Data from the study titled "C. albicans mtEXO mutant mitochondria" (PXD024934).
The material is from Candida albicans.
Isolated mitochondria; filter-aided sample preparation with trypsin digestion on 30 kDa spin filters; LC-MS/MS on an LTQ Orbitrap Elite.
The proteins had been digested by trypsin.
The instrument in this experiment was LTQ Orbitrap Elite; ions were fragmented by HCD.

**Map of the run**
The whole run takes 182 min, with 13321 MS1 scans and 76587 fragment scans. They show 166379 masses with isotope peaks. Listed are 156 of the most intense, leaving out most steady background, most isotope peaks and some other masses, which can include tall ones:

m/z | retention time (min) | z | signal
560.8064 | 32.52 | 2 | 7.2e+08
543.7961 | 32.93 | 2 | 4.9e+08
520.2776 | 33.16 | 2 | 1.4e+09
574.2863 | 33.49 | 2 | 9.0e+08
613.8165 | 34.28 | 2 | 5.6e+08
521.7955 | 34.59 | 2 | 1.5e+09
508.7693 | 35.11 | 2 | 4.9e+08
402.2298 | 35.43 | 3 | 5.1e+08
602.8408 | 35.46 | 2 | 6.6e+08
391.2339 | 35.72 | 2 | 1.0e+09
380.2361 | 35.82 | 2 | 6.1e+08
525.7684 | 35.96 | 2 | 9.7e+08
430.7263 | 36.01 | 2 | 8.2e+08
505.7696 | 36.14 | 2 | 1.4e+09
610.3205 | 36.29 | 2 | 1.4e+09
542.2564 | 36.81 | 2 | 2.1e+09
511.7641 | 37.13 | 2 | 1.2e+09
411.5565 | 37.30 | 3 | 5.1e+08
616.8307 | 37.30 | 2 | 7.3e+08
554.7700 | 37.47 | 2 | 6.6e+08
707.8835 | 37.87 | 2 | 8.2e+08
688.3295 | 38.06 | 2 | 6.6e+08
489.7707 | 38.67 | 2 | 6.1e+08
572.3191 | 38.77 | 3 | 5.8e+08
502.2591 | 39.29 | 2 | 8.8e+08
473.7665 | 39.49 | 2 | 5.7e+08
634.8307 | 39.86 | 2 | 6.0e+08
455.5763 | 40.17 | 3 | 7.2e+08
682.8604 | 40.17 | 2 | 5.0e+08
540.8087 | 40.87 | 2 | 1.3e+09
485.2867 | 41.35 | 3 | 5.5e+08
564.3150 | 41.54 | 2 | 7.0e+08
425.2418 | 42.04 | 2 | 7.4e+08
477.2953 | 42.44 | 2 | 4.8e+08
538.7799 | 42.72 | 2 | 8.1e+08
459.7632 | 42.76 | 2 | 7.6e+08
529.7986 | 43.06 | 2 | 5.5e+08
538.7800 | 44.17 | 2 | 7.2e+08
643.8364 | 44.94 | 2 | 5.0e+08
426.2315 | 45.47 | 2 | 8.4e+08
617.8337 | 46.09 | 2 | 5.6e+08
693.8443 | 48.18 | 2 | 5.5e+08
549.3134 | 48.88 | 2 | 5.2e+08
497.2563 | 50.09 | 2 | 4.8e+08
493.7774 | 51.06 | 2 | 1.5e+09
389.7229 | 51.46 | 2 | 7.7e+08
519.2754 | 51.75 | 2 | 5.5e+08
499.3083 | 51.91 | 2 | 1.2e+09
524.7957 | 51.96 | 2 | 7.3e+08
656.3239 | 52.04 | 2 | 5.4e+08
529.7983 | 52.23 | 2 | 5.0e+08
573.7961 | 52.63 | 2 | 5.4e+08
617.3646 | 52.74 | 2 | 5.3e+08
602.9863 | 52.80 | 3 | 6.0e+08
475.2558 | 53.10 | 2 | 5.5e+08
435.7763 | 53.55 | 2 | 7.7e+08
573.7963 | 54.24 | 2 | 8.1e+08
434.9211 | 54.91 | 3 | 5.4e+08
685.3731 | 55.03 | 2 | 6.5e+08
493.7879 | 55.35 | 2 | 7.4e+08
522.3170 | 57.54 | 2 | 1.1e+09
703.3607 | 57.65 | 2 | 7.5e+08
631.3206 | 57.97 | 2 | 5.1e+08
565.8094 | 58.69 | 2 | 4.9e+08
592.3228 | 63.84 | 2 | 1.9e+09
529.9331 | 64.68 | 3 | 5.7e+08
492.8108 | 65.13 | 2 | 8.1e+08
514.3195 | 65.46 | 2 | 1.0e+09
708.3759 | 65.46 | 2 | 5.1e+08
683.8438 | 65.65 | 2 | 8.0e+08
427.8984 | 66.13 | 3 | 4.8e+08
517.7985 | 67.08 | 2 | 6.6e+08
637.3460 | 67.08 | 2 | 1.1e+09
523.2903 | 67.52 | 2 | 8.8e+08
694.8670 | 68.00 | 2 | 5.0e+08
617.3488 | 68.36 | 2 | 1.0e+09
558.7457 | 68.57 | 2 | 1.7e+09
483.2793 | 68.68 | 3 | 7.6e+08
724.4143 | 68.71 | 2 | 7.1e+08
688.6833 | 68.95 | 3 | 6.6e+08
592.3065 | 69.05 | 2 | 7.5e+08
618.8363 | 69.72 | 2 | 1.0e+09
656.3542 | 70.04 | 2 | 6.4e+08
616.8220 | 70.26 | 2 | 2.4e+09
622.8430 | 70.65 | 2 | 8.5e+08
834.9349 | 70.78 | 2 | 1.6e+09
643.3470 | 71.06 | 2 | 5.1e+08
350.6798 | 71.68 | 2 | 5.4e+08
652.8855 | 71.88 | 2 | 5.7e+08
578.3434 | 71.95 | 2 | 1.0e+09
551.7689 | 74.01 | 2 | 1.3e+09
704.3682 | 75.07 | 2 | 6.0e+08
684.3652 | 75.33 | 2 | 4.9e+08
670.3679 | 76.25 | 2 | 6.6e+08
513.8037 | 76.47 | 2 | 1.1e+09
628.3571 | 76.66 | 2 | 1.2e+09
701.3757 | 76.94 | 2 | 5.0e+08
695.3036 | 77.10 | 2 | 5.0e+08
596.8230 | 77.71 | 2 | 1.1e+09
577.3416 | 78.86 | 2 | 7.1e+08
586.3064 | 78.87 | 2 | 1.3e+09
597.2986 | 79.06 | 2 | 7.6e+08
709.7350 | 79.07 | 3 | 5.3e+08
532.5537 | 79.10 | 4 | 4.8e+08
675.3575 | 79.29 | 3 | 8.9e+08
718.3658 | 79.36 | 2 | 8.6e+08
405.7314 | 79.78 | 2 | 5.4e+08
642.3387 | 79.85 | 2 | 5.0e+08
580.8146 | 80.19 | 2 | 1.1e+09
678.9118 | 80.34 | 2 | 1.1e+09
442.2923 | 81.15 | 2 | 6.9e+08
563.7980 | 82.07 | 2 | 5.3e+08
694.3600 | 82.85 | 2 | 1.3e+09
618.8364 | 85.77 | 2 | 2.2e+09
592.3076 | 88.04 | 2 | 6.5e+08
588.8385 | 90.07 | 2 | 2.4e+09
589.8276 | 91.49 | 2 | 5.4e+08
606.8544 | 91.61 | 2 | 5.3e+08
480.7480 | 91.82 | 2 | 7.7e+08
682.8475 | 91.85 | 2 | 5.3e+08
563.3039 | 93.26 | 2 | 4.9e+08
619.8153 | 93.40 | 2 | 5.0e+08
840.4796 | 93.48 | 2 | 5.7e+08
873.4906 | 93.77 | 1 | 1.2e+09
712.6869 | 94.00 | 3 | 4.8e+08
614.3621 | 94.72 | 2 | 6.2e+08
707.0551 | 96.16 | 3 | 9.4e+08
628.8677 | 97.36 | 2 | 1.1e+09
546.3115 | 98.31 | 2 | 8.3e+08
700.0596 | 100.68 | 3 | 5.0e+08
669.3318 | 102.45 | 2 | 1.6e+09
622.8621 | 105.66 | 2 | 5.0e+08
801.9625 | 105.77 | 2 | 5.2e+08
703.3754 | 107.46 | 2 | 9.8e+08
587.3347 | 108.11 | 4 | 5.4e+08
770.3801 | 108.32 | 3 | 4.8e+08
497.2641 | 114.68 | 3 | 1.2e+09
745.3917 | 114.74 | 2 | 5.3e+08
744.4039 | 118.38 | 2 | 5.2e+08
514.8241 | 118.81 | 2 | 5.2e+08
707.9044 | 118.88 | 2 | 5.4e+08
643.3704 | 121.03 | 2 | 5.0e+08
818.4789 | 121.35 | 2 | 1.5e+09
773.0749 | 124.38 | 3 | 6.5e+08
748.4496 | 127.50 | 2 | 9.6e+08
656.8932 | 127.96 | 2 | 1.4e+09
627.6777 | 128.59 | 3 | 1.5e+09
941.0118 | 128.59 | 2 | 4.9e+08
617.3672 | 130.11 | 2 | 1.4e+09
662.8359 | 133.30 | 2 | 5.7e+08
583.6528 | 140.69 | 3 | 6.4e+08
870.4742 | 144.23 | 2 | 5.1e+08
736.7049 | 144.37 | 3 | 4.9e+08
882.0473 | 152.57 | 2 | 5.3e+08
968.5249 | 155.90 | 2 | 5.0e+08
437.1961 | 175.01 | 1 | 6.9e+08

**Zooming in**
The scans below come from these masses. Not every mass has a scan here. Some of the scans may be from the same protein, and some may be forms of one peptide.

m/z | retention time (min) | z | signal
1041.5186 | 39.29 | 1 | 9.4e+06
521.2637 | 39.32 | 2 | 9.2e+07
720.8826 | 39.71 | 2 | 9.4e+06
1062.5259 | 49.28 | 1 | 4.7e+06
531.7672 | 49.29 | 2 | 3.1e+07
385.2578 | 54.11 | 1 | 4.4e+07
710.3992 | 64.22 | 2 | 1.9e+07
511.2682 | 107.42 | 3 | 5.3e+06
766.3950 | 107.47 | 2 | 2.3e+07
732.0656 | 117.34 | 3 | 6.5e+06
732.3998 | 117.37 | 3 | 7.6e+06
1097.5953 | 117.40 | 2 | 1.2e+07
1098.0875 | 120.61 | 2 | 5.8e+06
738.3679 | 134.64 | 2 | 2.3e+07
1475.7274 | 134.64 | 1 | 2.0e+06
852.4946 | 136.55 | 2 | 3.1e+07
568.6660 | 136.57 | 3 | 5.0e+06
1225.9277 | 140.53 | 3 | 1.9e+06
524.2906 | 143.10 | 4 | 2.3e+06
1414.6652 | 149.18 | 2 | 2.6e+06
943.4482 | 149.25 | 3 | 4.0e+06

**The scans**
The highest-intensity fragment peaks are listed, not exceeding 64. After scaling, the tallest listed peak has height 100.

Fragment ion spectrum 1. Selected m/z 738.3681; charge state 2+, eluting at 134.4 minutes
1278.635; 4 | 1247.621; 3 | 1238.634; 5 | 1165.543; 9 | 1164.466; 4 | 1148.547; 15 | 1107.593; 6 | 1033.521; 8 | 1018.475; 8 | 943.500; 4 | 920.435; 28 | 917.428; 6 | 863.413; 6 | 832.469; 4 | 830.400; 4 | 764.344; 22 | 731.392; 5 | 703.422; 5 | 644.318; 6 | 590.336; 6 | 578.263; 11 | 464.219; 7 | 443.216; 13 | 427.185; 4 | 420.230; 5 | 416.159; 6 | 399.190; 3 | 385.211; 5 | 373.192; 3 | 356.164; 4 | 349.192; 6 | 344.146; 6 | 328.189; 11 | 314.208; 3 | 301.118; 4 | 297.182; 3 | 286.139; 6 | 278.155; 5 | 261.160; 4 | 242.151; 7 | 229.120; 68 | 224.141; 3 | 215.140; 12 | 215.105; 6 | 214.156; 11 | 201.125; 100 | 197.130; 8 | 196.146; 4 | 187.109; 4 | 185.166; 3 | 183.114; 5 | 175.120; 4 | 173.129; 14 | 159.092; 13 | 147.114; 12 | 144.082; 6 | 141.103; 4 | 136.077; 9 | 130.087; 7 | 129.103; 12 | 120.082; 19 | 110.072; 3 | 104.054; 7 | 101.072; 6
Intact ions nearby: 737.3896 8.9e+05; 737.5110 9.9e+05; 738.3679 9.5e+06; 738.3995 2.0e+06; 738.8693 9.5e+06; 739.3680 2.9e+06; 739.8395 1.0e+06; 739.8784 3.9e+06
Call: DLVDLGVWNDAMK (very strong, 99%)
From: Ribonucleoside-diphosphate reductase (RNR1, Q5A0N3)
Ion assignments: imm. M at 104.054 | y1-H2O at 129.103 | y1-NH3 at 130.087 | y1 at 147.114 | imm. W at 159.092 | int VD-CO at 187.109 | a2 at 201.125 | int VD at 215.105 | b2 at 229.120 | y2 at 278.155 | int DLG at 286.139 | int NDA at 301.118 | b3 at 328.189 | y3 at 349.192 | int VDLG at 385.211 | int WND at 416.159 | b4 at 443.216 | y4 at 464.219 | y5 at 578.263 | y6 at 764.344 | y7 at 863.413 | y8 at 920.435 | y9 at 1033.521 | y10 at 1148.547 | y11 at 1247.621

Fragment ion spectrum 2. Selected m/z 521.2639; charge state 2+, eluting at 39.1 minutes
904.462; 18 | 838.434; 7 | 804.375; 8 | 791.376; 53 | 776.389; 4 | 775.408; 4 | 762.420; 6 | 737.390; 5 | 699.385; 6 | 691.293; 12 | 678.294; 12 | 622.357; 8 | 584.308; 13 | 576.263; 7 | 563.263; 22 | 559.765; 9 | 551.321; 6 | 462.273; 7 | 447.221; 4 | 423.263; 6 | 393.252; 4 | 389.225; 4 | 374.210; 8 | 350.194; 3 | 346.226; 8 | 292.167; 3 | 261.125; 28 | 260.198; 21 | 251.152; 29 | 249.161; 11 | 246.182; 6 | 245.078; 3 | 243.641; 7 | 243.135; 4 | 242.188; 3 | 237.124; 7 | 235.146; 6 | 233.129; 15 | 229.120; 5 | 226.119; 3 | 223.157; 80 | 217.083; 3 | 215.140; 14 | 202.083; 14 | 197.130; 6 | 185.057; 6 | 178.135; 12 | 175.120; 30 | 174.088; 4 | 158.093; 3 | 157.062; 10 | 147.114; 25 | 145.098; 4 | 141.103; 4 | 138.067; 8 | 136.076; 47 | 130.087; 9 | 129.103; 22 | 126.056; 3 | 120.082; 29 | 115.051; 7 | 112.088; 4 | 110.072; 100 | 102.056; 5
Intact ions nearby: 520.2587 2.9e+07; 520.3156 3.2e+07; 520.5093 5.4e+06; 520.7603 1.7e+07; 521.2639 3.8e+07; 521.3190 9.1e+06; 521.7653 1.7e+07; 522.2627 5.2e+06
Call: HIIDMAADR (very strong, 99%)
From: Ribonucleoside-diphosphate reductase (RNR1, Q5A0N3)
Ion assignments: imm. H at 110.072 | imm. R-NH3 at 112.088 | y1-NH3 at 158.093 | y1 at 175.120 | a2 at 223.157 | int ID at 229.120 | b2 at 251.152 | b3-H2O at 346.226 | y5 at 563.263 | y6 at 678.294 | y7 at 791.376 | y8 at 904.462

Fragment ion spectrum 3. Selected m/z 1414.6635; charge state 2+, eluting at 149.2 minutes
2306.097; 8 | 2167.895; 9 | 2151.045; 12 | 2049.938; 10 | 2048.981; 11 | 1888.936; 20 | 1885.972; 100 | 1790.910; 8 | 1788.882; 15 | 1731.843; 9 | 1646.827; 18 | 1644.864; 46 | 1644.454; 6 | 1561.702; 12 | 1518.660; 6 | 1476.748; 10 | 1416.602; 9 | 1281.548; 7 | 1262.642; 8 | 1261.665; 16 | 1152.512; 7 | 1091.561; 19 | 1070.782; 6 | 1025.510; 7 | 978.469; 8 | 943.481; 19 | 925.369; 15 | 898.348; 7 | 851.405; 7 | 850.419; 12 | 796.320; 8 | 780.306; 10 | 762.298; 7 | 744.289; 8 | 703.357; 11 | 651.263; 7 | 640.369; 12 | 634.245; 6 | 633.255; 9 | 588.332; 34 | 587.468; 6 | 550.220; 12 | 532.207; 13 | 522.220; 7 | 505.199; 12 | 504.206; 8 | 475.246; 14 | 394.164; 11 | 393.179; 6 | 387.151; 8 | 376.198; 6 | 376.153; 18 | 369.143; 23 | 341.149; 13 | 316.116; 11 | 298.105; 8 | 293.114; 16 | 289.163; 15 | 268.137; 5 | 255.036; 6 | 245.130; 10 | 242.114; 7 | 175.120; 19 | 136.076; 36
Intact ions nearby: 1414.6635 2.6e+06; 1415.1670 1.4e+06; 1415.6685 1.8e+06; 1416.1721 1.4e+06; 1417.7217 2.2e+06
Call: EEGAYETYPGSPASQGLLQFDLWNR (strong, 95%)
From: Ribonucleoside-diphosphate reductase (RNR1, Q5A0N3)
Ion assignments: imm. Y at 136.076 | y1 at 175.120 | int PGS at 242.114 | y2 at 289.163 | int YE at 293.114 | b3-H2O at 298.105 | b3 at 316.116 | b4-H2O at 369.143 | int YET-H2O at 376.153 | b4 at 387.151 | int YET at 394.164 | y3 at 475.246 | a5 at 522.220 | b5-H2O at 532.207 | b5 at 550.220 | y4 at 588.332 | y5 at 703.357 | b7-H2O at 762.298 | b7 at 780.306 | y6 at 850.419 | b8-H2O at 925.369 | y17++ at 943.481 | y7 at 978.469 | y8 at 1091.561 | y10 at 1261.665 | b12 at 1281.548 | y12 at 1476.748 | y14 at 1644.864 | y16 at 1788.882 | y17 at 1885.972 | y18 at 2048.981

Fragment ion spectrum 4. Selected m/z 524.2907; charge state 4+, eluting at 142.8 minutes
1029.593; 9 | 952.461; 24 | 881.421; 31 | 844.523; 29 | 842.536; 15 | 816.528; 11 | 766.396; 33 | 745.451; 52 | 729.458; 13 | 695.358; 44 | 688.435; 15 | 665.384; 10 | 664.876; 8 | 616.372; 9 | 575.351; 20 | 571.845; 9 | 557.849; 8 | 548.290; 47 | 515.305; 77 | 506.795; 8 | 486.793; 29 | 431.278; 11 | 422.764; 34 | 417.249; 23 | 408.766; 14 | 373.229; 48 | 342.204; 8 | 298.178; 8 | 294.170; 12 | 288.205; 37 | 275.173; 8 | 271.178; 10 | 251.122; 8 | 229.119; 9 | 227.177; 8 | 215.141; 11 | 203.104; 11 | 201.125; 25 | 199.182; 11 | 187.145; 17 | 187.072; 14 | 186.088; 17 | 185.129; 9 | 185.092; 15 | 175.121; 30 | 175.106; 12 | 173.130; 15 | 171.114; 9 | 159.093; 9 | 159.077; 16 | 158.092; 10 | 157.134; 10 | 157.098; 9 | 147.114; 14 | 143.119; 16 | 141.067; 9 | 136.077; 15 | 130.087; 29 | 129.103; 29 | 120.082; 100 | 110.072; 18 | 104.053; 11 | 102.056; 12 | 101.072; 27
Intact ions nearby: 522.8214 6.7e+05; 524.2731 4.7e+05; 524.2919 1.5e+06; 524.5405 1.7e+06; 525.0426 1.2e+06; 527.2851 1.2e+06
Call: HRPIALGVQGLADAFMELR (very strong, 99%)
From: Ribonucleoside-diphosphate reductase (RNR1, Q5A0N3)
Ion assignments: imm. Q at 101.072 | imm. E at 102.056 | imm. M at 104.053 | imm. H at 110.072 | imm. F at 120.082 | int GV-CO at 129.103 | int LG-CO at 143.119 | int GV at 157.098 | int IA-CO at 157.134 | y1-NH3 at 158.092 | int AD-CO at 159.077 | int LG at 171.114 | y1 at 175.121 | int IA at 185.129 | int QG at 186.088 | int AD at 187.072 | y2-NH3 at 271.178 | y2 at 288.205 | b2 at 294.170 | b7++ at 373.229 | y3 at 417.249 | b8++ at 422.764 | b9++ at 486.793 | b10-NH3++ at 506.795 | b10++ at 515.305 | y4 at 548.290 | b11++ at 571.845 | b5 at 575.351 | b13++ at 664.876 | b13++ isotope at 665.384 | b6 at 688.435 | y5 at 695.358 | b7 at 745.451 | y6 at 766.396 | a8 at 816.528 | b8 at 844.523 | y7 at 881.421 | y8 at 952.461 | b10 at 1029.593
Likely also present: TTLLDILAGK, 2+, precursor 522.82. Ions: y1 at 147.114 | b2 at 203.104 | y3 at 275.173 | y6 at 616.372 | y7 at 729.458 | y8 at 842.536

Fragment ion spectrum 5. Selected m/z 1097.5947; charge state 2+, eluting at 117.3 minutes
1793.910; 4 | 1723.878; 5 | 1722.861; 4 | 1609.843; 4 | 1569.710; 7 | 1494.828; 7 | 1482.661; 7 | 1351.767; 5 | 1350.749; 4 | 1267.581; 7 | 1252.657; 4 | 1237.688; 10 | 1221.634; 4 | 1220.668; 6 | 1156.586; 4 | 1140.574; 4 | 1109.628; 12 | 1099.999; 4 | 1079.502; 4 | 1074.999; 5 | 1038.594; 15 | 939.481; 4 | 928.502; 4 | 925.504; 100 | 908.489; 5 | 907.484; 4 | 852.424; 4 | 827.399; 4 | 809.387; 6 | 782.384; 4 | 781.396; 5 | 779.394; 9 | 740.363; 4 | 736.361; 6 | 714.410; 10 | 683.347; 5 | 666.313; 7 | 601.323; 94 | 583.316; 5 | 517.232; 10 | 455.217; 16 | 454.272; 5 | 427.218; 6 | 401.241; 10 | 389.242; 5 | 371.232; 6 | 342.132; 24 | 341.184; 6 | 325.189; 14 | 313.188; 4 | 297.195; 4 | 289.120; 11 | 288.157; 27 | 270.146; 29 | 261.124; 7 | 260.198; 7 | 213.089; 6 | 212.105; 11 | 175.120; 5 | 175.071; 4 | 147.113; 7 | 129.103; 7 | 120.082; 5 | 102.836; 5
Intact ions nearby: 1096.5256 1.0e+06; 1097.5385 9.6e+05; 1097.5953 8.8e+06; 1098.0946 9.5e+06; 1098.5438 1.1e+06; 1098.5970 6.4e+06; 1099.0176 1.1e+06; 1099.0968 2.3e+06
Call: SSIIANNGSIQALPNIPDEIK (very strong, 99%)
From: Ribonucleoside-diphosphate reductase (RNR1, Q5A0N3)
Ion assignments: y1-H2O at 129.103 | y1 at 147.113 | b2 at 175.071 | int PN at 212.105 | int PD at 213.089 | y2 at 260.198 | b3-H2O at 270.146 | b3 at 288.157 | int IQA at 313.188 | int LPN at 325.189 | int PDE at 342.132 | y3-H2O at 371.232 | y3 at 389.242 | b4 at 401.241 | b5-H2O at 454.272 | int IPDE at 455.217 | y5-H2O at 583.316 | y5 at 601.323 | int PNIPDE at 666.313 | b7-NH3 at 683.347 | y6 at 714.410 | b8-NH3 at 740.363 | b9-NH3 at 827.399 | y8-H2O at 907.484 | y8-NH3 at 908.489 | y8 at 925.504 | b10-H2O at 939.481 | y9 at 1038.594 | y10 at 1109.628 | b12 at 1156.586 | y11-NH3 at 1220.668 | y11 at 1237.688 | b13-NH3 at 1252.657 | y14 at 1494.828

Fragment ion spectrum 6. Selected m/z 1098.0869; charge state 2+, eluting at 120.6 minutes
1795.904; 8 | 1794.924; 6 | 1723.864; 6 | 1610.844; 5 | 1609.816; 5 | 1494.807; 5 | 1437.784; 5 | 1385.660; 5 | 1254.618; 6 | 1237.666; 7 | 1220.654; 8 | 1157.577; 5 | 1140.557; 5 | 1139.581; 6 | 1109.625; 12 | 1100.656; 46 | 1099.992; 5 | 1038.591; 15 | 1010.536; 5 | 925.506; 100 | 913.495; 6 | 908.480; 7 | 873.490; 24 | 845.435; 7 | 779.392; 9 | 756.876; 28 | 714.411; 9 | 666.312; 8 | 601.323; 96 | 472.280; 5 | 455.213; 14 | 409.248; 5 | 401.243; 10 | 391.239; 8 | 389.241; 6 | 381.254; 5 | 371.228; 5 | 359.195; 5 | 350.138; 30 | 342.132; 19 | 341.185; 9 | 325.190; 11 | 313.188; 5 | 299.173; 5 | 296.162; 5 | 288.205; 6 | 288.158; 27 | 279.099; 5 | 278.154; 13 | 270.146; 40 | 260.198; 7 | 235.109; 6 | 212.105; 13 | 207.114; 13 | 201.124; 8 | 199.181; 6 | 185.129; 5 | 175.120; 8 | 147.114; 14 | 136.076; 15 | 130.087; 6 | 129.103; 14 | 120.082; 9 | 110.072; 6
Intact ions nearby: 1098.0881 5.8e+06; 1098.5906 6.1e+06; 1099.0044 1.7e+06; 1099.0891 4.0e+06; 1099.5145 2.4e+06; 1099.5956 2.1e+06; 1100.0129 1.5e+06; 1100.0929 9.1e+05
Relative to scan 5, this peptide measures about 0.98 Da heavier. Recurring here: scan 5's y3, y5, y6, y8, y9, y10, y11 and y14. Shifted by that mass: scan 5's b12 to 1157.577.
Call: SSIIANN[Deamidated]GSIQALPNIPDEIK (moderate, 75%); else SSIIAN[Deamidated]NGSIQALPNIPDEIK (very weak, 20%)
From: Ribonucleoside-diphosphate reductase (RNR1, Q5A0N3)
Ion assignments, assuming the first: y1-H2O at 129.103 | y1-NH3 at 130.087 | y1 at 147.114 | int IA at 185.129 | int SI at 201.124 | int PN at 212.105 | y2 at 260.198 | b3-H2O at 270.146 | b3 at 288.158 | int IAN at 299.173 | int IQA at 313.188 | int LPN at 325.190 | int PDE at 342.132 | y3-H2O at 371.228 | y3 at 389.241 | b4 at 401.243 | int IPDE at 455.213 | b5 at 472.280 | y5 at 601.323 | int PNIPDE at 666.312 | y6 at 714.411 | y8-NH3 at 908.480 | y8 at 925.506 | y9 at 1038.591 | y10 at 1109.625 | b12-H2O at 1139.581 | b12-NH3 at 1140.557 | b12 at 1157.577 | y11-NH3 at 1220.654 | y11 at 1237.666 | y13 at 1437.784 | y14 at 1494.807 | y16 at 1723.864 | y17 at 1794.924

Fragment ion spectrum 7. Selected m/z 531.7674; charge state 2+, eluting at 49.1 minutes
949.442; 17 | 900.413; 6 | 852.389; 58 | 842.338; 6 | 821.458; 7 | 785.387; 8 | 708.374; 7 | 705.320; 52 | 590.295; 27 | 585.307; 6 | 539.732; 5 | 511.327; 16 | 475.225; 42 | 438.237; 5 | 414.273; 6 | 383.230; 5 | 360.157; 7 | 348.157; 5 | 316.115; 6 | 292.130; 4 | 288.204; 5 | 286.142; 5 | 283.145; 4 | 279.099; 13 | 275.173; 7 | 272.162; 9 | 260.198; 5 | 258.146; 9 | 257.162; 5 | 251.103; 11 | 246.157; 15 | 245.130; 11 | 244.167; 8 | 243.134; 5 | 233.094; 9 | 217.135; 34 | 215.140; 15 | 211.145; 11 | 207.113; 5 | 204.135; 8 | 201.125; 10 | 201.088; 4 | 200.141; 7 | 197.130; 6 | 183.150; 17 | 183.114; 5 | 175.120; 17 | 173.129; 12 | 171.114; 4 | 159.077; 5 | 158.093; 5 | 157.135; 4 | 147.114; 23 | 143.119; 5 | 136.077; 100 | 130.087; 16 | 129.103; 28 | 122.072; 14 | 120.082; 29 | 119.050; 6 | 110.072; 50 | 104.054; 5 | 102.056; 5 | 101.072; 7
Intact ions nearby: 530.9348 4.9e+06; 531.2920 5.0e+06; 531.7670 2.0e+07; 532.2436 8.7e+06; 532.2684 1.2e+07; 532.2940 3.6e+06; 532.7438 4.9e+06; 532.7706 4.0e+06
Call: LPFDSQEAR (very strong, 99%)
From: Ribonucleoside-diphosphate reductase (RNR1, Q5A0N3)
Ion assignments: imm. Q at 101.072 | imm. E at 102.056 | imm. F at 120.082 | y1-NH3 at 158.093 | y1 at 175.120 | a2 at 183.150 | b2 at 211.145 | y2 at 246.157 | int PFD at 360.157 | y8++ at 475.225 | y5 at 590.295 | y6 at 705.320 | y7 at 852.389 | y8 at 949.442

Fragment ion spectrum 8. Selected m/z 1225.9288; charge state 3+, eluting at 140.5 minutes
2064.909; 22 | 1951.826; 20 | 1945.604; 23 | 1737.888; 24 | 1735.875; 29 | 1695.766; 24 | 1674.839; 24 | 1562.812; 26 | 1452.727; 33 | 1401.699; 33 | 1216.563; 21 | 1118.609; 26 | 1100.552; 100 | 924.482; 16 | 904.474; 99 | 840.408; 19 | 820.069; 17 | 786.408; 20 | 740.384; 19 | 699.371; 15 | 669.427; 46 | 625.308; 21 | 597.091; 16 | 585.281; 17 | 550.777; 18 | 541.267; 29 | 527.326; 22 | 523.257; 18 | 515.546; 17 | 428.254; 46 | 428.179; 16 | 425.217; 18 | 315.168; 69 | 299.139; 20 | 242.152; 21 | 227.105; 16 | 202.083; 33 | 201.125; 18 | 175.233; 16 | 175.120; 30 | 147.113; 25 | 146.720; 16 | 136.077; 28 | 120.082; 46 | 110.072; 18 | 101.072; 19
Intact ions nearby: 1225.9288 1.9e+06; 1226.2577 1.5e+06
Call: NSLLVAPMPTASTSQILGNN[Deamidated]EC[Carbamidomethyl]FEPYTSNIYSR (weak, 45%); else NSLLVAPMPTASTSQILGN[Deamidated]NEC[Carbamidomethyl]FEPYTSNIYSR (very weak, 35%); else NSLLVAPMPTASTSQILGNNEC[Carbamidomethyl]FEPYTSNIYSR as its M+1 isotope (very weak, 5%)
From: Ribonucleoside-diphosphate reductase (RNR1, Q5A0N3)
Ion assignments, assuming the first: imm. Q at 101.072 | imm. F at 120.082 | imm. Y at 136.077 | y1 at 175.120 | b2 at 202.083 | b3 at 315.168 | y3 at 425.217 | b4 at 428.254 | b5 at 527.326 | y9++ at 550.777 | y9 at 1100.552 | y16 at 1951.826 | y17 at 2064.909

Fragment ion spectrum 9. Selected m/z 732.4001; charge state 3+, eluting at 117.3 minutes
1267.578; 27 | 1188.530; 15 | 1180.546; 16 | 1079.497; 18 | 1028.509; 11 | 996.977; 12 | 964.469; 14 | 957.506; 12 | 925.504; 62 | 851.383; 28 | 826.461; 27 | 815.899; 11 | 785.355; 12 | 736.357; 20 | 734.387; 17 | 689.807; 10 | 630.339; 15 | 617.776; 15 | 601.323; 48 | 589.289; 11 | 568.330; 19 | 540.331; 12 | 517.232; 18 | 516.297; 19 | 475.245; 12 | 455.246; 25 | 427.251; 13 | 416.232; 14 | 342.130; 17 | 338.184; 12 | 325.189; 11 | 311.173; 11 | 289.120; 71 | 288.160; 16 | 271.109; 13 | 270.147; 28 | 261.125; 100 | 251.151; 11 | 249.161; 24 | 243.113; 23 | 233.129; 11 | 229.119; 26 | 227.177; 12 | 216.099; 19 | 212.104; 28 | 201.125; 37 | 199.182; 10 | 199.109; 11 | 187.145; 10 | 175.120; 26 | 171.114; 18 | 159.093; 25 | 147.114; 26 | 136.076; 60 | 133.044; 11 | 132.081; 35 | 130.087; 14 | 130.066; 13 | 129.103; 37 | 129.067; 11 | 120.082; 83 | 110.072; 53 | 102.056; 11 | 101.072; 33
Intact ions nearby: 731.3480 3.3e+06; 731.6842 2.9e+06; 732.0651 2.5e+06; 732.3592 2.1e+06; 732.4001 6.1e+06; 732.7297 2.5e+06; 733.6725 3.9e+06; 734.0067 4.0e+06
Call: SSIIANNGSIQALPNIPDEIK as its M+1 isotope (strong, 90%)
From: Ribonucleoside-diphosphate reductase (RNR1, Q5A0N3)
Ion assignments: imm. Q at 101.072 | imm. E at 102.056 | y1-H2O at 129.103 | y1-NH3 at 130.087 | y1 at 147.114 | b3-H2O at 270.147 | b3 at 288.160 | y5 at 601.323 | y8 at 925.504 | b10 at 957.506

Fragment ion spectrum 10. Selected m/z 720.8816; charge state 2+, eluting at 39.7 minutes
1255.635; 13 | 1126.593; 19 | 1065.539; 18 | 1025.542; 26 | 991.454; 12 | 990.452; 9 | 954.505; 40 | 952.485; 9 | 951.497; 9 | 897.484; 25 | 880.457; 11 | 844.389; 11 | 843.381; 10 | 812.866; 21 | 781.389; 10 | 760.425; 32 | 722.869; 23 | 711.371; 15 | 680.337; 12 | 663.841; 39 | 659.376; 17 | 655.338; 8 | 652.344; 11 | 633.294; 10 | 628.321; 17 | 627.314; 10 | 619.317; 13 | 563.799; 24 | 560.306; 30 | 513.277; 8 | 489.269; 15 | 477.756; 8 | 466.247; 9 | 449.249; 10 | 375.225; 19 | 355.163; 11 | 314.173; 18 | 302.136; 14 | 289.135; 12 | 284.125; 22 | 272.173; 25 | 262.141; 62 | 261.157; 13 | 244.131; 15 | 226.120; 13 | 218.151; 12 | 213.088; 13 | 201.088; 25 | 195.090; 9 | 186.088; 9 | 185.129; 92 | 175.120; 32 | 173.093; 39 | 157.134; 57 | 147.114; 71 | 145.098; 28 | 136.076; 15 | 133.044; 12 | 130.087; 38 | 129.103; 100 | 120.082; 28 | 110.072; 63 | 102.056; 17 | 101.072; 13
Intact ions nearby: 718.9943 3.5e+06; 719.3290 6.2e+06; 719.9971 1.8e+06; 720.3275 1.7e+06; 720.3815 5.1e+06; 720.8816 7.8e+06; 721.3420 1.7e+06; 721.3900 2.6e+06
Call: IAETAGHTVANLDK as its M+1 isotope (very strong, 99%)
From: Ribonucleoside-diphosphate reductase (RNR1, Q5A0N3)
Ion assignments: imm. E at 102.056 | imm. H at 110.072 | y1-H2O at 129.103 | y1-NH3 at 130.087 | int TA-CO at 145.098 | y1 at 147.114 | a2 at 157.134 | int TA at 173.093 | b2 at 185.129 | int AN at 186.088 | int GH at 195.090 | int AE at 201.088 | y2-H2O at 244.131 | y2 at 262.141 | int AET-H2O at 284.125 | int AET at 302.136 | b3 at 314.173 | y3 at 375.225 | y8++ at 449.249 | y9++ at 477.756 | y4 at 489.269 | y10++ at 513.277 | y5 at 560.306 | y11++ at 563.799 | y12-H2O++ at 619.317 | y12++ at 628.321 | a7 at 652.344 | y6 at 659.376 | y13++ at 663.841 | b7 at 680.337 | p-H2O++ at 711.371 | y7 at 760.425 | b8 at 781.389 | b9 at 880.457 | y8 at 897.484 | b10 at 951.497 | y9 at 954.505 | y10 at 1025.542 | b11 at 1065.539 | y11 at 1126.593 | y12 at 1255.635

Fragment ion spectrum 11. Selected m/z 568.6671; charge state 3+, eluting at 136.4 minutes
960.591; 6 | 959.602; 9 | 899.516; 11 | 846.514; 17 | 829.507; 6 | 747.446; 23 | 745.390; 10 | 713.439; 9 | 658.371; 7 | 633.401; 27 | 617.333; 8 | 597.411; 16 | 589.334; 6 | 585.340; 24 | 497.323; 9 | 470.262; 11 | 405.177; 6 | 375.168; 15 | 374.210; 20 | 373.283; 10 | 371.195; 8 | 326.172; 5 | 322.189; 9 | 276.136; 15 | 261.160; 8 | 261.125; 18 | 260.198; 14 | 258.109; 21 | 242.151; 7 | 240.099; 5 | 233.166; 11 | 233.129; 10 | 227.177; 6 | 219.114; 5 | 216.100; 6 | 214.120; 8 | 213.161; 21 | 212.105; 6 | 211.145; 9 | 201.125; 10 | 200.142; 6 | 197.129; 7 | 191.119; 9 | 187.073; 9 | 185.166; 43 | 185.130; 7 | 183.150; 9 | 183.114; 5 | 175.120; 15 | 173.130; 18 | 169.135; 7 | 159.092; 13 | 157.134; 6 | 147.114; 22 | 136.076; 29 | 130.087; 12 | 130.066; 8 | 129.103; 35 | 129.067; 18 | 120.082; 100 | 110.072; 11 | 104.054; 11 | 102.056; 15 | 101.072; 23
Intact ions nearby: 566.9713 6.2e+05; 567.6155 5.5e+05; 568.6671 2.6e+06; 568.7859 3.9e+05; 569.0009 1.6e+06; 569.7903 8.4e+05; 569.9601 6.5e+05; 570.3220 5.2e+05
Call: VLAGEFQIVNPYLLK (very strong, 99%)
From: Ribonucleoside-diphosphate reductase (RNR1, Q5A0N3)
Ion assignments: imm. Q at 101.072 | imm. E at 102.056 | imm. F at 120.082 | y1-H2O at 129.103 | y1-NH3 at 130.087 | imm. Y at 136.076 | y1 at 147.114 | a2 at 185.166 | b2 at 213.161 | int AGE-H2O at 240.099 | int LAG at 242.151 | int AGE at 258.109 | y2 at 260.198 | int LAGE at 371.195 | y3 at 373.283 | int PYL at 374.210 | int NPY at 375.168 | int EFQ at 405.177 | b5 at 470.262 | a6 at 589.334 | b6 at 617.333 | y5 at 633.401 | b7 at 745.390 | y6 at 747.446 | y7 at 846.514 | y8 at 959.602

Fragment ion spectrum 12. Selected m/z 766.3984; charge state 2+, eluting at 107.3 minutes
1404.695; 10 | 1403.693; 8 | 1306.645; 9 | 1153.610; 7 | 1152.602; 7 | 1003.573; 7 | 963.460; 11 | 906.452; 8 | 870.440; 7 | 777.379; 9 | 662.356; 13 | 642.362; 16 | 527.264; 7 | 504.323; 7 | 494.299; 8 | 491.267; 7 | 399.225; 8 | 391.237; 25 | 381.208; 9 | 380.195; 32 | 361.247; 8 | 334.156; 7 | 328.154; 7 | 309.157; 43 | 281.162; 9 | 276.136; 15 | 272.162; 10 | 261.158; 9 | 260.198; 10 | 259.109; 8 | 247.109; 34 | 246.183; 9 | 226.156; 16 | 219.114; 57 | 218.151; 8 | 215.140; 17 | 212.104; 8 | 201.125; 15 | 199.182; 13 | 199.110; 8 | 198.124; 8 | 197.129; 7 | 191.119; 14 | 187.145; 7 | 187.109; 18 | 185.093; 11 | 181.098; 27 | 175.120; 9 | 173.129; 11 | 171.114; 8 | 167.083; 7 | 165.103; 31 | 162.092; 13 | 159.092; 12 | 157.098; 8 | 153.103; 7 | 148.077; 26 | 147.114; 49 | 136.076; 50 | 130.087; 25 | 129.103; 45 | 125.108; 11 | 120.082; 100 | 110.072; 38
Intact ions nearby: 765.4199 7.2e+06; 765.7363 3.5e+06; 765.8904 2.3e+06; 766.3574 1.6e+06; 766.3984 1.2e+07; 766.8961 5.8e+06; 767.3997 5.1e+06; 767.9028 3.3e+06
Call: KPTELWDWDTLK (very strong, 99%)
From: Ribonucleoside-diphosphate reductase (RNR1, Q5A0N3)
Ion assignments: y1-H2O at 129.103 | y1-NH3 at 130.087 | y1 at 147.114 | imm. W at 159.092 | b2 at 226.156 | y2 at 260.198 | y3 at 361.247 | y5 at 662.356 | y6 at 777.379 | b7 at 870.440 | y7 at 963.460 | y10 at 1306.645 | y11 at 1403.693 | y11 isotope at 1404.695

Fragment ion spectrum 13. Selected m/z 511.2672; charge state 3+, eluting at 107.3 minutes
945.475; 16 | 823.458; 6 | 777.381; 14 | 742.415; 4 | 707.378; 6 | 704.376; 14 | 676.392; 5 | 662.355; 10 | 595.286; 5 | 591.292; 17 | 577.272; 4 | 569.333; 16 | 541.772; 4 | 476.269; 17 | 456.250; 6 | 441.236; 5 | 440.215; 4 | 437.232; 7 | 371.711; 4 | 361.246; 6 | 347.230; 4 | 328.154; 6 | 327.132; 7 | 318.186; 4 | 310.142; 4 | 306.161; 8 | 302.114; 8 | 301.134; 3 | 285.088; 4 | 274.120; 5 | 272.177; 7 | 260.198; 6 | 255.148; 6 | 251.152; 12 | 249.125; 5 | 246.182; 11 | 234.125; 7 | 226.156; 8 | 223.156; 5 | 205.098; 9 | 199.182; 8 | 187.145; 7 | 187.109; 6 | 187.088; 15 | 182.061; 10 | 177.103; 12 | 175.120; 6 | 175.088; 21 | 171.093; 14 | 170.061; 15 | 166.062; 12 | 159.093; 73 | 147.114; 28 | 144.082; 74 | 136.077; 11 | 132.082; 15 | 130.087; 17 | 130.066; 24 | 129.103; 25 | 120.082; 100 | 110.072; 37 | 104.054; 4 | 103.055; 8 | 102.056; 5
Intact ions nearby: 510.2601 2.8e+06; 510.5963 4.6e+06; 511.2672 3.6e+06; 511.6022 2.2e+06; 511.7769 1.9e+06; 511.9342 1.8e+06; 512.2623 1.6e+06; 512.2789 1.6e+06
The same neutral mass as scan 12, in a different charge state and at about the same time. The peaks in common include scan 12's b2, y1, y2, y3, y5 and y6.
Call: KPTELWDWDTLK (very strong, 99%)
From: Ribonucleoside-diphosphate reductase (RNR1, Q5A0N3)
Ion assignments: imm. E at 102.056 | y1-H2O at 129.103 | y1-NH3 at 130.087 | y1 at 147.114 | imm. W at 159.093 | b2 at 226.156 | y2 at 260.198 | int PTE-H2O at 310.142 | int PTE at 328.154 | y3 at 361.246 | int PTEL at 441.236 | b4 at 456.250 | y4 at 476.269 | b5 at 569.333 | b9-H2O++ at 577.272 | y5 at 662.355 | y6 at 777.381

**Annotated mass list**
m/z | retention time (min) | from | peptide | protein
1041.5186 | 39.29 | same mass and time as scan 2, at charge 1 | HIIDMAADR | RNR1
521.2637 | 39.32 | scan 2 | HIIDMAADR | RNR1
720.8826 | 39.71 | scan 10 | IAETAGHTVANLDK as its M+1 isotope | RNR1
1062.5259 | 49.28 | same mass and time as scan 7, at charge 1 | LPFDSQEAR | RNR1
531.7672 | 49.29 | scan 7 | LPFDSQEAR | RNR1
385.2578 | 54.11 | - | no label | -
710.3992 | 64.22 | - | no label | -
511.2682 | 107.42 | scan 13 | KPTELWDWDTLK | RNR1
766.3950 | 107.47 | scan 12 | KPTELWDWDTLK | RNR1
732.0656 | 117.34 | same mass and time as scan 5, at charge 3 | SSIIANNGSIQALPNIPDEIK | RNR1
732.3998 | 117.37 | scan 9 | SSIIANNGSIQALPNIPDEIK as its M+1 isotope | RNR1
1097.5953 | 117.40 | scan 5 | SSIIANNGSIQALPNIPDEIK | RNR1
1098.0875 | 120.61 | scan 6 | SSIIANN[Deamidated]GSIQALPNIPDEIK (site uncertain) | RNR1
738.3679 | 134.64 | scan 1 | DLVDLGVWNDAMK | RNR1
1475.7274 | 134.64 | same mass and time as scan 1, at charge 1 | DLVDLGVWNDAMK | RNR1
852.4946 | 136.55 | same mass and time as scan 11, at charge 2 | VLAGEFQIVNPYLLK | RNR1
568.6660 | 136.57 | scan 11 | VLAGEFQIVNPYLLK | RNR1
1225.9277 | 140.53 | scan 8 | NSLLVAPMPTASTSQILGNN[Deamidated]EC[Carbamidomethyl]FEPYTSNIYSR (uncertain) | RNR1
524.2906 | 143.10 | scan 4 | HRPIALGVQGLADAFMELR | RNR1
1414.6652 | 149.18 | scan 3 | EEGAYETYPGSPASQGLLQFDLWNR | RNR1
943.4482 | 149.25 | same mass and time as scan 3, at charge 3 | EEGAYETYPGSPASQGLLQFDLWNR | RNR1

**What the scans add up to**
- Scans 1, 2, 3, 4, 5, 6, 7, 8, 9, 10, 11, 12 and 13: 10 peptides of Ribonucleoside-diphosphate reductase (RNR1, Q5A0N3). These scans cover residues 501-528, 552-588, 598-630, 632-680, 693-701 and 759-772 of its 854 residues.